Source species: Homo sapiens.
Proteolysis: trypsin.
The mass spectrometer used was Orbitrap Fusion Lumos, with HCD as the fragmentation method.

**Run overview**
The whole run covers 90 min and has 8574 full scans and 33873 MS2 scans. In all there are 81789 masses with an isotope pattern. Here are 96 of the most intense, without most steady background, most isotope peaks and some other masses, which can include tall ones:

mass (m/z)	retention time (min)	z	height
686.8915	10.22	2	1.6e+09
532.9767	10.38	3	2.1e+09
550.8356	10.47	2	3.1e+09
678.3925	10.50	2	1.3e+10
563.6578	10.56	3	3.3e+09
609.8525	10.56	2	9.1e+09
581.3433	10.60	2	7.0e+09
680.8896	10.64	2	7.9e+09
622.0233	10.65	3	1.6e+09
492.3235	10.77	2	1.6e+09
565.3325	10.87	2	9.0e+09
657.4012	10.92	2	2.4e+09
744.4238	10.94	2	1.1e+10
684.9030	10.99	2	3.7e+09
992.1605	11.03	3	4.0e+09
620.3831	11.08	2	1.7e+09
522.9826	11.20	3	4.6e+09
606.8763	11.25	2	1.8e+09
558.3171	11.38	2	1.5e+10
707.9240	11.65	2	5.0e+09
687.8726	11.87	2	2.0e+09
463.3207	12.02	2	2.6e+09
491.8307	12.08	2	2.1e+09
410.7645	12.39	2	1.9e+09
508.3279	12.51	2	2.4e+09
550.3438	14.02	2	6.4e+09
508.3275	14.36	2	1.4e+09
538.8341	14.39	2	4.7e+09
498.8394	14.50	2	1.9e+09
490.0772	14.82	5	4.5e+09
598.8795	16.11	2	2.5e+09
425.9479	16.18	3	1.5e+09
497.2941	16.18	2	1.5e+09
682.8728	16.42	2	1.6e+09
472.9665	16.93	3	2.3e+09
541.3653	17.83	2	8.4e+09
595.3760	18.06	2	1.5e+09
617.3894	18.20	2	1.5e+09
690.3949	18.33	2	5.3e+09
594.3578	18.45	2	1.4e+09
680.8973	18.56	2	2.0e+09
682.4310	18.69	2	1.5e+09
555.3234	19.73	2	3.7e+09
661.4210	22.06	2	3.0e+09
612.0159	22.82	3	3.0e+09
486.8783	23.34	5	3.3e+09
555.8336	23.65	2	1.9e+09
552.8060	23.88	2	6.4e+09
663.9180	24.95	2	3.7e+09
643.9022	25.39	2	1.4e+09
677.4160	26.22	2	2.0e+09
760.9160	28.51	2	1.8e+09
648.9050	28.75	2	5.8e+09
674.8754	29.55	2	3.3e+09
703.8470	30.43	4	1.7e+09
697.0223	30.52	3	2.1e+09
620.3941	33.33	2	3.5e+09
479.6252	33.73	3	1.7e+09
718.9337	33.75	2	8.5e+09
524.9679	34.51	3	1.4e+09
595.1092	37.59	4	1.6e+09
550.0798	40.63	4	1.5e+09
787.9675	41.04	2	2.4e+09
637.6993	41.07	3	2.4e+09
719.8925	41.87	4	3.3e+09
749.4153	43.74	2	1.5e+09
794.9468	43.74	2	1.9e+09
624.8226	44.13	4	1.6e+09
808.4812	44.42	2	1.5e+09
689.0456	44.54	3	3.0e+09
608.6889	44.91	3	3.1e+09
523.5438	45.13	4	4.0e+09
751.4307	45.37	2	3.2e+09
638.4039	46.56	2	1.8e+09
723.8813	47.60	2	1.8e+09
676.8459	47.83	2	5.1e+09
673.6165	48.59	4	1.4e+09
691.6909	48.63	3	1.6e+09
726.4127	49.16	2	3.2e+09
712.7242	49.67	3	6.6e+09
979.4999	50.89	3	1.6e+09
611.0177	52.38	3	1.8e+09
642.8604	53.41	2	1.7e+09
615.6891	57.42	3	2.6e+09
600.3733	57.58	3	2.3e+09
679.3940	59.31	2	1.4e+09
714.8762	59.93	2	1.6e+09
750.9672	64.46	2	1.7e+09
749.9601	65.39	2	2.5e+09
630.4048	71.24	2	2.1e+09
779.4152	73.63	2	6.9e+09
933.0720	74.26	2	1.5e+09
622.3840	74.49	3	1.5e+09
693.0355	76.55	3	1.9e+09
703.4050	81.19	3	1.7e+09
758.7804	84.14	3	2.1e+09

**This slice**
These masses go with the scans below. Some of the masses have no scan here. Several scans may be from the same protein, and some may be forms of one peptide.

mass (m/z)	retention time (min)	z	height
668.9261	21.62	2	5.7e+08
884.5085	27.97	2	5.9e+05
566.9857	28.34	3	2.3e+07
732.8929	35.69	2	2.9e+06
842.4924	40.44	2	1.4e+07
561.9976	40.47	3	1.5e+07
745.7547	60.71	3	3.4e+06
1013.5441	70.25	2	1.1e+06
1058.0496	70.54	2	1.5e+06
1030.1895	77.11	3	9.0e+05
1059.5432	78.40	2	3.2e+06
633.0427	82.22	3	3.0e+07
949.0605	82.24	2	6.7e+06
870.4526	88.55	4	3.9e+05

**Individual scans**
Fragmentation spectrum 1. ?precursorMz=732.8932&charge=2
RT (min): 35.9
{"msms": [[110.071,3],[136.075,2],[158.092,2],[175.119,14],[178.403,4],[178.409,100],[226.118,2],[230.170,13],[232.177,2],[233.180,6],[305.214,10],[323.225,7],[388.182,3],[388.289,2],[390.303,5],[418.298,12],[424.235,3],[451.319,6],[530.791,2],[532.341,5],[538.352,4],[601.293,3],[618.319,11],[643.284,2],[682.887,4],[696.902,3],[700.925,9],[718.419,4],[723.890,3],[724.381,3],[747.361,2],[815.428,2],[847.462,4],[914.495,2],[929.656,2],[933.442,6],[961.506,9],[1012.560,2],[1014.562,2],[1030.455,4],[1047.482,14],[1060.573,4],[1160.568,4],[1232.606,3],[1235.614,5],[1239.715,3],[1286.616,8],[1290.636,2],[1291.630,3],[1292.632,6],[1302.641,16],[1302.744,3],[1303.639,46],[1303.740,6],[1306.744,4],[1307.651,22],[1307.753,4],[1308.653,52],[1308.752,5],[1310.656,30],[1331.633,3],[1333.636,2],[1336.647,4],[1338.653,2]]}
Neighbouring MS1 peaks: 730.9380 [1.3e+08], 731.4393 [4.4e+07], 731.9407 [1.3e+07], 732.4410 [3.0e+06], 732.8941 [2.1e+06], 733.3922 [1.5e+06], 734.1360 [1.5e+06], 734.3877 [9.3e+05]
Fragment annotation: [(175.119, "y1 +R"), (618.319, "y5"), (747.361, "y6 +E"), (933.442, "y7 +W"), (1047.482, "y8 +N"), (418.298, "b1 +[TMTpro]-I"), (532.341, "b2 +N"), (718.419, "b3 +W"), (847.462, "b4 +E"), (961.506, "b5 +N"), (1060.573, "b6 +V"), (158.092, "y1-17"), (388.182, "y3-17"), (601.293, "y5-17"), (1030.455, "y8-17"), (390.303, "a1"), (723.890, "parent-18(2+)"), (724.381, "parent-17(2+)"), (305.214, "intact tag")]
Peptide matches:
* [TMTpro]-INWENVTER, very high, 99%
From: Superoxide dismutase [Mn], mitochondrial (SOD2, P04179)

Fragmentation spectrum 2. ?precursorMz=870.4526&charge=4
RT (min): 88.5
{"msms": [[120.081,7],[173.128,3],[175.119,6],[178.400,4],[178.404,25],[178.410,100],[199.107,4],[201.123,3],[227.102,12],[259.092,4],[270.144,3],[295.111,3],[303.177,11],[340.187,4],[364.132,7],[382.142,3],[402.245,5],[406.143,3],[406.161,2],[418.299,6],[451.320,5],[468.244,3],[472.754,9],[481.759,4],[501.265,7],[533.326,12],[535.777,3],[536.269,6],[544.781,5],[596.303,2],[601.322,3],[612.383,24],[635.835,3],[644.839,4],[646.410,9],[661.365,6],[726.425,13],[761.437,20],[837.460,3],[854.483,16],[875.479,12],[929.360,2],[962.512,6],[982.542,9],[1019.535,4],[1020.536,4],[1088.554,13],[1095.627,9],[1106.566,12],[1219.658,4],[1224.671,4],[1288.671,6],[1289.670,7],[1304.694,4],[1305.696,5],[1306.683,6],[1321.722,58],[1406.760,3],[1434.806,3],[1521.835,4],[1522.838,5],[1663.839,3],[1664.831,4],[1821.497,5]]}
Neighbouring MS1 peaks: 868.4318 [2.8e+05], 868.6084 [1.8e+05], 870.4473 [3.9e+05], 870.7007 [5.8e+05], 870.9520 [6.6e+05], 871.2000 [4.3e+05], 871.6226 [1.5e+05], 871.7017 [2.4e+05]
Fragment annotation: [(175.119, "y1 +R"), (303.177, "y2 +Q"), (402.245, "y3 +V"), (612.383, "y5 +PL"), (726.425, "y6 +N"), (854.483, "y7 +Q"), (982.542, "y8 +Q"), (1095.627, "y9 +L"), (1224.671, "y10 +E"), (1321.722, "y11 +P"), (661.365, "y11(2+)"), (1434.806, "y12 +L"), (1521.835, "y13 +S"), (418.299, "b1 +[TMTpro]-L"), (533.326, "b2 +D"), (646.410, "b3 +L"), (761.437, "b4 +D"), (875.479, "b5 +N"), (962.512, "b6 +S"), (1019.535, "b7 +G"), (1106.566, "b8 +S"), (1219.658, "b9 +L"), (1306.683, "b10 +S"), (1663.839, "b13 +VEE"), (837.460, "y7-17"), (1304.694, "y11-17"), (1088.554, "b8-18"), (1288.671, "b10-18"), (173.128, "int(SL-28)"), (199.107, "int(PE-28)"), (201.123, "int(SL)"), (227.102, "int(PE)"), (259.092, "int(EE)"), (295.111, "int(FM[Oxidation])"), (340.187, "int(LPE)"), (364.132, "int(FM[Oxidation]S-18)"), (382.142, "int(FM[Oxidation]S)"), (406.161, "int(EEF)"), (468.244, "int(PELQ)"), (596.303, "int(PELQQ)"), (120.081, "immonium F"), (1020.536, "b7 isotope"), (1289.670, "b10-18 isotope"), (1305.696, "y11-17 isotope"), (1522.838, "y13 isotope"), (1664.831, "b13 isotope")]
Peptide matches:
* [TMTpro]-LDLDNSGSLSVEEFM[Oxidation]SLPELQQNPLVQR, high, 90%
From: Calcineurin subunit B type 1 (PPP3R1, P63098)

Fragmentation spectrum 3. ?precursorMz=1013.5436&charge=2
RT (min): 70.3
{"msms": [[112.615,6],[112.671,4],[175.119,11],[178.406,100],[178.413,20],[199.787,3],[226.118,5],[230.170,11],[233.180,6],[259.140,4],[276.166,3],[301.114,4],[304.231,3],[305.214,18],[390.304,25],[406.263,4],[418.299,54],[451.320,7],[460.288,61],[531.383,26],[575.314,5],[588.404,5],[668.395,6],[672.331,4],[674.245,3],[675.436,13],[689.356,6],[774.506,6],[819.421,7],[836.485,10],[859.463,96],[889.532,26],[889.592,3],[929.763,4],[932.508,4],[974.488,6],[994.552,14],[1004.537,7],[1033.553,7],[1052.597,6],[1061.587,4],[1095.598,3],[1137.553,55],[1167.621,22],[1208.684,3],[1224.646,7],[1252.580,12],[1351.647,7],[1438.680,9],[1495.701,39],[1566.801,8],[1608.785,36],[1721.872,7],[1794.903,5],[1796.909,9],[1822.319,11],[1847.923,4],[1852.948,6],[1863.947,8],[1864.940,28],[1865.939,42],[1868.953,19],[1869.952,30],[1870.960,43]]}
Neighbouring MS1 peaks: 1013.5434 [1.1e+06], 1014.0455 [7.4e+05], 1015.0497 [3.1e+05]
Fragment annotation: [(175.119, "y1 +R"), (276.166, "y2 +T"), (460.288, "y4 +AI"), (575.314, "y5 +D"), (689.356, "y6 +N"), (859.463, "y8 +GI"), (974.488, "y9 +D"), (1137.553, "y10 +Y"), (1252.580, "y11 +D"), (1351.647, "y12 +V"), (1438.680, "y13 +S"), (1495.701, "y14 +G"), (1608.785, "y15 +L"), (418.299, "b1 +[TMTpro]-L"), (531.383, "b2 +L"), (588.404, "b3 +G"), (675.436, "b4 +S"), (774.506, "b5 +V"), (889.532, "b6 +D"), (1052.597, "b7 +Y"), (1167.621, "b8 +D"), (1224.646, "b9 +G"), (1566.801, "b12 +IND"), (259.140, "y2-17"), (672.331, "y6-17"), (390.304, "a1"), (1004.537, "parent-18(2+)"), (301.114, "int(NDA)"), (305.214, "intact tag")]
Peptide matches:
* [TMTpro]-LLGSVDYDGINDAITR, very high, 99%
From: Phosphatidylinositol 4-phosphate 3-kinase C2 domain-containing subunit beta (PIK3C2B, O00750)

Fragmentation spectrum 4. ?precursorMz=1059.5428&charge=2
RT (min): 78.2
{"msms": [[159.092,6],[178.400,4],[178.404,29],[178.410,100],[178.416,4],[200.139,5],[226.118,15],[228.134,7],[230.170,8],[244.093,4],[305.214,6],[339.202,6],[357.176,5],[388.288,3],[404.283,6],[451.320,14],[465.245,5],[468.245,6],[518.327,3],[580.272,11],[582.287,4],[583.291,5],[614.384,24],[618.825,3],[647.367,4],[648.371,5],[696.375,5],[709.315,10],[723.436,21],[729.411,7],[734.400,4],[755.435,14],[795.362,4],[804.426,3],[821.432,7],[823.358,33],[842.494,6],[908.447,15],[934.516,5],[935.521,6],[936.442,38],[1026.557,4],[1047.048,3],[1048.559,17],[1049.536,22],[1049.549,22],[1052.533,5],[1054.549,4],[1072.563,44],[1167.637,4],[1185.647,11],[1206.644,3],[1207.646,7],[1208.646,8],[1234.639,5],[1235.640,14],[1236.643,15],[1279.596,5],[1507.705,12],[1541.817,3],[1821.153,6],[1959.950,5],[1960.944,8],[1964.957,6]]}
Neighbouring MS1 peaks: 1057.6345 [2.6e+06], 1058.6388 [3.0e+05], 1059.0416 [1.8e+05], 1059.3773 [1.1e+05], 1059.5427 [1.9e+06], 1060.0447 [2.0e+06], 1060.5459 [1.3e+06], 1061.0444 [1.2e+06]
Fragment annotation: [(404.283, "b1 +[TMTpro]-V"), (518.327, "b2 +N"), (647.367, "b3 +E"), (734.400, "b4 +S"), (821.432, "b5 +S"), (934.516, "b6 +L"), (1048.559, "b7 +N"), (1234.639, "b8 +W"), (1206.644, "a8"), (159.092, "immonium W"), (305.214, "intact tag")]
Peptide matches:
* [TMTpro]-VNESSLNWPQLENIGN, moderate, 80%
From: Calponin-3 (CNN3, Q15417), if the peptide is right

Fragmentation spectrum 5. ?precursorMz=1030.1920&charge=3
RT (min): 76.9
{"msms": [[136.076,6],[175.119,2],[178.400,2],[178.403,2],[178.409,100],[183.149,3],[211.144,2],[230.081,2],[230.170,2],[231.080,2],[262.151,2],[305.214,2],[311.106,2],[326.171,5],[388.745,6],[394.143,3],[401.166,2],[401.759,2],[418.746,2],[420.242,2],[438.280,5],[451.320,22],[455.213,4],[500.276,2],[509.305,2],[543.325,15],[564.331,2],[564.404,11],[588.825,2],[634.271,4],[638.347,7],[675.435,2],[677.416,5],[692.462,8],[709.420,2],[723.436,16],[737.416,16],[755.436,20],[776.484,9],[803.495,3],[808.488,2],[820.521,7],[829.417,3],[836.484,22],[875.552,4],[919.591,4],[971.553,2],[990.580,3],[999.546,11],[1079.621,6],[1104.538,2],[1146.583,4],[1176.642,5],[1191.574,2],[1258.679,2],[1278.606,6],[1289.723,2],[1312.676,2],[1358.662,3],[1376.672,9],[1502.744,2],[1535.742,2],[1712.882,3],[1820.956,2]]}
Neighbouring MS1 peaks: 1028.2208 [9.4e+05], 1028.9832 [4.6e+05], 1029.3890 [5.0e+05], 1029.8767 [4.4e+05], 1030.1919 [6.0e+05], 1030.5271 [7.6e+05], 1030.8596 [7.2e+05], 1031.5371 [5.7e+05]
Fragment annotation: [(175.119, "y1 +R"), (262.151, "y2 +S"), (543.325, "y5 +PAI"), (829.417, "y8 +GND"), (1104.538, "y10 +FQ"), (1191.574, "y11 +S"), (1278.606, "y12 +S"), (1535.742, "y15 +GTV"), (564.331, "b3 +[TMTpro]-STA"), (677.416, "b4 +L"), (776.484, "b5 +V"), (875.552, "b6 +V"), (990.580, "b7 +D"), (1176.642, "b9 +GE"), (1289.723, "b10 +L"), (136.076, "immonium Y"), (305.214, "intact tag")]
Peptide matches:
* [TMTpro]-STALVVDGELYTGTVSSFQGNDPAISR, high, 90%
From: Semaphorin-4B (SEMA4B, Q9NPR2)

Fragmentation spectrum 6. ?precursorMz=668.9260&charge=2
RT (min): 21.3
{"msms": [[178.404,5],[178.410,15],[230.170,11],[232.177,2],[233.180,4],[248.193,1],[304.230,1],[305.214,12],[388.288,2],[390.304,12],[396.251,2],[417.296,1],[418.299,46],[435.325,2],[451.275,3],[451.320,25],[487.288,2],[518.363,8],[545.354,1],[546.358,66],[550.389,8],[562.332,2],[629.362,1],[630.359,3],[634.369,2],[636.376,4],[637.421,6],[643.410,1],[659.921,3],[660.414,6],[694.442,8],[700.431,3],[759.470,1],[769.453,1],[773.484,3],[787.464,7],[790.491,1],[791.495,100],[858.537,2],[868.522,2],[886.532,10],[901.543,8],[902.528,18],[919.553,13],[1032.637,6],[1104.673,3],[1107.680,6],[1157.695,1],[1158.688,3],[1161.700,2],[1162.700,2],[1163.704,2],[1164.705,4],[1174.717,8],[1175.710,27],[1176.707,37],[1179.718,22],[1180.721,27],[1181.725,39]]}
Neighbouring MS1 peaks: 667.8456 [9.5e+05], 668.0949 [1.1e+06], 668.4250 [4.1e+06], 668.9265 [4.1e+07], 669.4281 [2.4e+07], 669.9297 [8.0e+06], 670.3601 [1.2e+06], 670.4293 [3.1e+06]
Fragment annotation: [(451.320, "y1 +K[TMTpro]"), (550.389, "y2 +V"), (637.421, "y3 +S"), (694.442, "y4 +G"), (791.495, "y5 +P"), (396.251, "y5(2+)"), (919.553, "y6 +Q"), (418.299, "b1 +[TMTpro]-L"), (546.358, "b2 +Q"), (643.410, "b3 +P"), (700.431, "b4 +G"), (787.464, "b5 +S"), (886.532, "b6 +V"), (773.484, "y5-18"), (901.543, "y6-18"), (902.528, "y6-17"), (451.275, "y6-18(2+)"), (769.453, "b5-18"), (868.522, "b6-18"), (390.304, "a1"), (518.363, "a2"), (759.470, "a5"), (858.537, "a6"), (659.921, "parent-18(2+)"), (660.414, "parent-17(2+)"), (305.214, "intact tag")]
Peptide matches:
* [TMTpro]-LQPGSVK[TMTpro], very high, 99%
From: Calponin-3 (CNN3, Q15417) (or a close relative)

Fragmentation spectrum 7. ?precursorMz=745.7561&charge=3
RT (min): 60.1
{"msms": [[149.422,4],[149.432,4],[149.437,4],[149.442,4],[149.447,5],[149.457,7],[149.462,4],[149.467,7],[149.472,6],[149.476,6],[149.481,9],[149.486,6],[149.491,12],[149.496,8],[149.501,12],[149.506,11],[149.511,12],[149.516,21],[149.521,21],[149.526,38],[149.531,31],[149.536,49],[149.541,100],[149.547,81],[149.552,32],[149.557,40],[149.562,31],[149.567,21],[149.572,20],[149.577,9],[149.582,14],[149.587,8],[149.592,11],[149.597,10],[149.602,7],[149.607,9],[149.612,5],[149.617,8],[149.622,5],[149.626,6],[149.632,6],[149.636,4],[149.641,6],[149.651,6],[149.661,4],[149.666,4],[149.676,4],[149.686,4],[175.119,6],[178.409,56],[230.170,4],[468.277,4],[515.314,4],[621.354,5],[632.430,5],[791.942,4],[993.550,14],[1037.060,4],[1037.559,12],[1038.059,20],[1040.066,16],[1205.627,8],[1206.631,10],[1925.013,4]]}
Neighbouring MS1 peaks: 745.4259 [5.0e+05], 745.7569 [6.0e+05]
Fragment annotation: nothing assigned
Peptide matches: no reliable match

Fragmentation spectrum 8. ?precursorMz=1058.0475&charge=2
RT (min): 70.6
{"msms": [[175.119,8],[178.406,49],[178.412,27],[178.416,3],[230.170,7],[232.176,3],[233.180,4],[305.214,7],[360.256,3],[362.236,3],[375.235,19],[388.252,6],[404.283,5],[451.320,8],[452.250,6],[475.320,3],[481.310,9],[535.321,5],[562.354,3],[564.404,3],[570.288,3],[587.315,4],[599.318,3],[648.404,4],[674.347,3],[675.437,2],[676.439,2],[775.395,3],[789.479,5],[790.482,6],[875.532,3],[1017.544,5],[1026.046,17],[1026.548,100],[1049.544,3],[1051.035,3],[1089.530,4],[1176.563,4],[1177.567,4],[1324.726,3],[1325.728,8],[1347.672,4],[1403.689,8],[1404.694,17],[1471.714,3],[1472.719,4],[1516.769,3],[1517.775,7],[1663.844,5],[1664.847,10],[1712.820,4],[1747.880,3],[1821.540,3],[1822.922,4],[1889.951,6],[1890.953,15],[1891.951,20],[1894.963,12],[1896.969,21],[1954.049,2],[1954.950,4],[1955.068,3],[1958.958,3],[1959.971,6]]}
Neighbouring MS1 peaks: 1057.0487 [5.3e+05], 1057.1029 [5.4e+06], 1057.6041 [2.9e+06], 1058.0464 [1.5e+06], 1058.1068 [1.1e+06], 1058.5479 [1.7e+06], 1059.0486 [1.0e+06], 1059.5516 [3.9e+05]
Fragment annotation: [(175.119, "y1 +R"), (375.235, "y3 +SL"), (587.315, "y5 +PD"), (674.347, "y6 +S"), (775.395, "y7 +T"), (1089.530, "y9 +WQ"), (1176.563, "y10 +S"), (1403.689, "y13 +GGL"), (1516.769, "y14 +I"), (1663.844, "y15 +F"), (452.250, "b1 +[TMTpro]-M[Oxidation]"), (599.318, "b2 +F"), (570.288, "y5-17"), (535.321, "b2-64"), (648.404, "b3-64"), (875.532, "b6-64"), (1026.046, "parent-64(2+)"), (305.214, "intact tag"), (1177.567, "y10 isotope")]
Peptide matches:
* [TMTpro]-M[Oxidation]FIGGLSWQTSPDSLR, very high, 99%
From: RNA-binding protein Musashi homolog 2 (MSI2, Q96DH6)

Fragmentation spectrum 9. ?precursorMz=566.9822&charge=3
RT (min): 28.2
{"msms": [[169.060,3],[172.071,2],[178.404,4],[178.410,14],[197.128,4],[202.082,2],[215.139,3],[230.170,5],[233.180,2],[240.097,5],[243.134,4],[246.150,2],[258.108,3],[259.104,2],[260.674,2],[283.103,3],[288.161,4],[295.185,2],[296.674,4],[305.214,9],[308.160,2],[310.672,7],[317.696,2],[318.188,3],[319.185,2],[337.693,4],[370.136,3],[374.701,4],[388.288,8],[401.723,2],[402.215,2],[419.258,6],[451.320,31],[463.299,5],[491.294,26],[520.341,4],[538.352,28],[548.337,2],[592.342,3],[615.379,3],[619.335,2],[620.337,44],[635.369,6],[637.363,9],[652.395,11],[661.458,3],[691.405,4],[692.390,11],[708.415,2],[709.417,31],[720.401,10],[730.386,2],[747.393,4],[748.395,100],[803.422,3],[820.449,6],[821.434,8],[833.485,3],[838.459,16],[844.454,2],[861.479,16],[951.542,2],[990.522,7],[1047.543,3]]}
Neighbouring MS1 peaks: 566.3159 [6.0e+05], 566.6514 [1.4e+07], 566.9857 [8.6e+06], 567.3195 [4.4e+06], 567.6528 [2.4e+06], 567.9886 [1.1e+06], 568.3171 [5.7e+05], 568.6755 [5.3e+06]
Fragment annotation: [(451.320, "y1 +K[TMTpro]"), (538.352, "y2 +S"), (652.395, "y3 +N"), (709.417, "y4 +G"), (838.459, "y5 +E"), (951.542, "y6 +I"), (491.294, "b1 +[TMTpro]-W"), (620.337, "b2 +E"), (748.395, "b3 +Q"), (861.479, "b4 +I"), (990.522, "b5 +E"), (1047.543, "b6 +G"), (520.341, "y2-18"), (260.674, "y2-18(2+)"), (635.369, "y3-17"), (317.696, "y3-18(2+)"), (318.188, "y3-17(2+)"), (691.405, "y4-18"), (692.390, "y4-17"), (820.449, "y5-18"), (821.434, "y5-17"), (730.386, "b3-18"), (844.454, "b4-17"), (463.299, "a1"), (592.342, "a2"), (720.401, "a3"), (833.485, "a4"), (172.071, "int(GN)"), (202.082, "int(NS)"), (215.139, "int(IE-28)"), (240.097, "int(EQ-18)"), (243.134, "int(IE)"), (258.108, "int(EQ)"), (259.104, "int(GNS)"), (305.214, "intact tag")]
Peptide matches:
* [TMTpro]-WEQIEGNSK[TMTpro], very high, 99%
From: Polypeptide N-acetylgalactosaminyltransferase 2 (GALNT2, Q10471)

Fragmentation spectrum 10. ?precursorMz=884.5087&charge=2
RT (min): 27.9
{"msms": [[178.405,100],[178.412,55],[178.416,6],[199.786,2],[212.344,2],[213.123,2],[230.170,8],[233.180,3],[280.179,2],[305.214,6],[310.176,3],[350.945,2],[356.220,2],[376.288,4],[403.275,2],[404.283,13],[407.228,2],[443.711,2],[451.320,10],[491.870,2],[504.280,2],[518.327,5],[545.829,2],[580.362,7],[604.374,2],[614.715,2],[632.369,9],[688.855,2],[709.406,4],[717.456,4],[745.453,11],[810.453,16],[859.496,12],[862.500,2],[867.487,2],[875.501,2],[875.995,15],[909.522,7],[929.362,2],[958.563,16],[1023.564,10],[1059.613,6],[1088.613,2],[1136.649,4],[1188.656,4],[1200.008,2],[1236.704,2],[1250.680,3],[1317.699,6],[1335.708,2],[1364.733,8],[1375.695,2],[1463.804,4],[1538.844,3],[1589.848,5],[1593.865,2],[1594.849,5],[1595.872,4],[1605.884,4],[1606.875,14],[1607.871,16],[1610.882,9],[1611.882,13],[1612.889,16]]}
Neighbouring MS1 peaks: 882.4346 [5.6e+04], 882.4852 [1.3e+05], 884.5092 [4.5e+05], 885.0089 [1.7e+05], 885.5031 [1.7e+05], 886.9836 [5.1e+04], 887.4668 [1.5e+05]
Fragment annotation: [(451.320, "y1 +K[TMTpro]"), (580.362, "y2 +E"), (709.406, "y3 +E"), (810.453, "y4 +T"), (909.522, "y5 +V"), (1023.564, "y6 +N"), (1136.649, "y7 +L"), (1250.680, "y8 +N"), (1364.733, "y9 +N"), (404.283, "b1 +[TMTpro]-V"), (518.327, "b2 +N"), (632.369, "b3 +N"), (745.453, "b4 +L"), (859.496, "b5 +N"), (958.563, "b6 +V"), (1059.613, "b7 +T"), (1188.656, "b8 +E"), (1317.699, "b9 +E"), (376.288, "a1"), (604.374, "a3"), (717.456, "a4"), (875.501, "parent-18(2+)"), (875.995, "parent-17(2+)"), (305.214, "intact tag")]
Peptide matches:
* [TMTpro]-VNNLNVTEEK[TMTpro], very high, 99%
From: Superoxide dismutase [Mn], mitochondrial (SOD2, P04179)

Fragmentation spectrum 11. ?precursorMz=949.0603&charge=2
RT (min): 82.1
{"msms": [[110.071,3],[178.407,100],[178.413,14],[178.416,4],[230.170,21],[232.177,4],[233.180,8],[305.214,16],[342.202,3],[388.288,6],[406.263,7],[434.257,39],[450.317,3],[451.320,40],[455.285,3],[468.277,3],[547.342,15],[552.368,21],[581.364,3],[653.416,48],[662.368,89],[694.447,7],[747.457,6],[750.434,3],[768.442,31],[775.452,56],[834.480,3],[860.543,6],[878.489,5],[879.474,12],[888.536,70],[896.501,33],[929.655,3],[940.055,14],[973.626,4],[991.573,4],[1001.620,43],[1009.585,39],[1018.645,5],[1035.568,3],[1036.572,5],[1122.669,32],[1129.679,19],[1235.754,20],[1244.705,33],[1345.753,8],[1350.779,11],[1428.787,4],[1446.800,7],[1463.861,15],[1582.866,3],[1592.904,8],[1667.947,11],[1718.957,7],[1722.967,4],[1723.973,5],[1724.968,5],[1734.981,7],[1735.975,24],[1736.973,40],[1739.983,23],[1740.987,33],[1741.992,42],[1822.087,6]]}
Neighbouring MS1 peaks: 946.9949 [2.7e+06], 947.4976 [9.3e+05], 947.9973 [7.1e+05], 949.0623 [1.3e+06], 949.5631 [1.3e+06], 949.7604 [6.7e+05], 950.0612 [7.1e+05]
Fragment annotation: [(451.320, "y1 +K[TMTpro]"), (552.368, "y2 +T"), (653.416, "y3 +T"), (768.442, "y4 +D"), (896.501, "y5 +Q"), (1009.585, "y6 +L"), (1122.669, "y7 +L"), (1235.754, "y8 +I"), (1350.779, "y9 +D"), (1463.861, "y10 +L"), (434.257, "b1 +[TMTpro]-E"), (547.342, "b2 +L"), (662.368, "b3 +D"), (775.452, "b4 +I"), (888.536, "b5 +L"), (1001.620, "b6 +L"), (1129.679, "b7 +Q"), (1244.705, "b8 +D"), (1345.753, "b9 +T"), (1446.800, "b10 +T"), (750.434, "y4-18"), (878.489, "y5-18"), (879.474, "y5-17"), (991.573, "y6-18"), (1428.787, "b10-18"), (406.263, "a1"), (747.457, "a4"), (860.543, "a5"), (973.626, "a6"), (940.055, "parent-18(2+)"), (342.202, "int(LDI)"), (455.285, "int(LDIL)"), (305.214, "intact tag")]
Peptide matches:
* [TMTpro]-ELDILLQDTTK[TMTpro], very high, 99%
From: Charged multivesicular body protein 7 (CHMP7, Q8WUX9)

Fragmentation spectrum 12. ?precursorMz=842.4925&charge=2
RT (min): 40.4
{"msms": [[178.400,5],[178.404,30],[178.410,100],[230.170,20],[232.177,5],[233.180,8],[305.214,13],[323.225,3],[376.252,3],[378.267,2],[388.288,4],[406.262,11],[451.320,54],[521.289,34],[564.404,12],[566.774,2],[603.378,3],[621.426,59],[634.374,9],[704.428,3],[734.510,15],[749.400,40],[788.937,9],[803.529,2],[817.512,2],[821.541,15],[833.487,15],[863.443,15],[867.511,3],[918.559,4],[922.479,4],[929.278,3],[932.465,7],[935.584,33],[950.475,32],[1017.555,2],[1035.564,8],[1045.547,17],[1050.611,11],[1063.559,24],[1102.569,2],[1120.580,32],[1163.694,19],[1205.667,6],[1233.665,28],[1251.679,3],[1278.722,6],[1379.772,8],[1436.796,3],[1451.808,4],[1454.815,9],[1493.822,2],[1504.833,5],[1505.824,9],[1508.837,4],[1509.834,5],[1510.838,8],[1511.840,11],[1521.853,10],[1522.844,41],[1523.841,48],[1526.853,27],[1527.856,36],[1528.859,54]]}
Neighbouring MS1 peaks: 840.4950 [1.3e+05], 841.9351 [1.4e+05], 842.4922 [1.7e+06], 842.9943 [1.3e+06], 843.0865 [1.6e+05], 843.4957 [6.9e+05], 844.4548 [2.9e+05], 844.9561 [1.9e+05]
Fragment annotation: [(451.320, "y1 +K[TMTpro]"), (564.404, "y2 +I"), (621.426, "y3 +G"), (734.510, "y4 +I"), (821.541, "y5 +S"), (935.584, "y6 +N"), (1050.611, "y7 +D"), (1163.694, "y8 +L"), (1278.722, "y9 +D"), (406.262, "b1 +[TMTpro]-T"), (521.289, "b2 +D"), (634.374, "b3 +L"), (749.400, "b4 +D"), (863.443, "b5 +N"), (950.475, "b6 +S"), (1063.559, "b7 +I"), (1120.580, "b8 +G"), (1233.665, "b9 +I"), (803.529, "y5-18"), (918.559, "y6-17"), (932.465, "b6-18"), (1045.547, "b7-18"), (1102.569, "b8-18"), (378.267, "a1"), (922.479, "a6"), (1035.564, "a7"), (1205.667, "a9"), (833.487, "parent-18(2+)"), (305.214, "intact tag")]
Peptide matches:
* [TMTpro]-TDLDNSIGIK[TMTpro], very high, 99%
From: ESF1 homolog (ESF1, Q9H501)

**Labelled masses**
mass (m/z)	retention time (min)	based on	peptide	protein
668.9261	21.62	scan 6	[TMTpro]-LQPGSVK[TMTpro]	CNN3 (or a close relative)
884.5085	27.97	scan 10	[TMTpro]-VNNLNVTEEK[TMTpro]	SOD2
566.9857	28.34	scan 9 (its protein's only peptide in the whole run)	[TMTpro]-WEQIEGNSK[TMTpro]	GALNT2 (rests on one peptide)
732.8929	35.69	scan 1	[TMTpro]-INWENVTER	SOD2
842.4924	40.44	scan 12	[TMTpro]-TDLDNSIGIK[TMTpro]	ESF1
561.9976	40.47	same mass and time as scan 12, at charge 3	[TMTpro]-TDLDNSIGIK[TMTpro]	ESF1
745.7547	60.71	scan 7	no label	-
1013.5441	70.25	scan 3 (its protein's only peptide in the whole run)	[TMTpro]-LLGSVDYDGINDAITR	PIK3C2B (rests on one peptide)
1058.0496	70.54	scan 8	[TMTpro]-M[Oxidation]FIGGLSWQTSPDSLR	MSI2
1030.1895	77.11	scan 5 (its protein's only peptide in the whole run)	[TMTpro]-STALVVDGELYTGTVSSFQGNDPAISR	SEMA4B (rests on one peptide)
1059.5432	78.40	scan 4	[TMTpro]-VNESSLNWPQLENIGN (uncertain)	CNN3, if the peptide is right
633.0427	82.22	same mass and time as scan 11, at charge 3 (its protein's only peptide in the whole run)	[TMTpro]-ELDILLQDTTK[TMTpro]	CHMP7 (rests on one peptide)
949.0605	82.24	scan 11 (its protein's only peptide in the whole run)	[TMTpro]-ELDILLQDTTK[TMTpro]	CHMP7 (rests on one peptide)
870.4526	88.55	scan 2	[TMTpro]-LDLDNSGSLSVEEFM[Oxidation]SLPELQQNPLVQR	PPP3R1

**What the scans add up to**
- Scans 1 and 10: 2 peptides of Superoxide dismutase [Mn], mitochondrial (SOD2, P04179). These scans cover residues 59-68 and 208-216 of its 222 residues.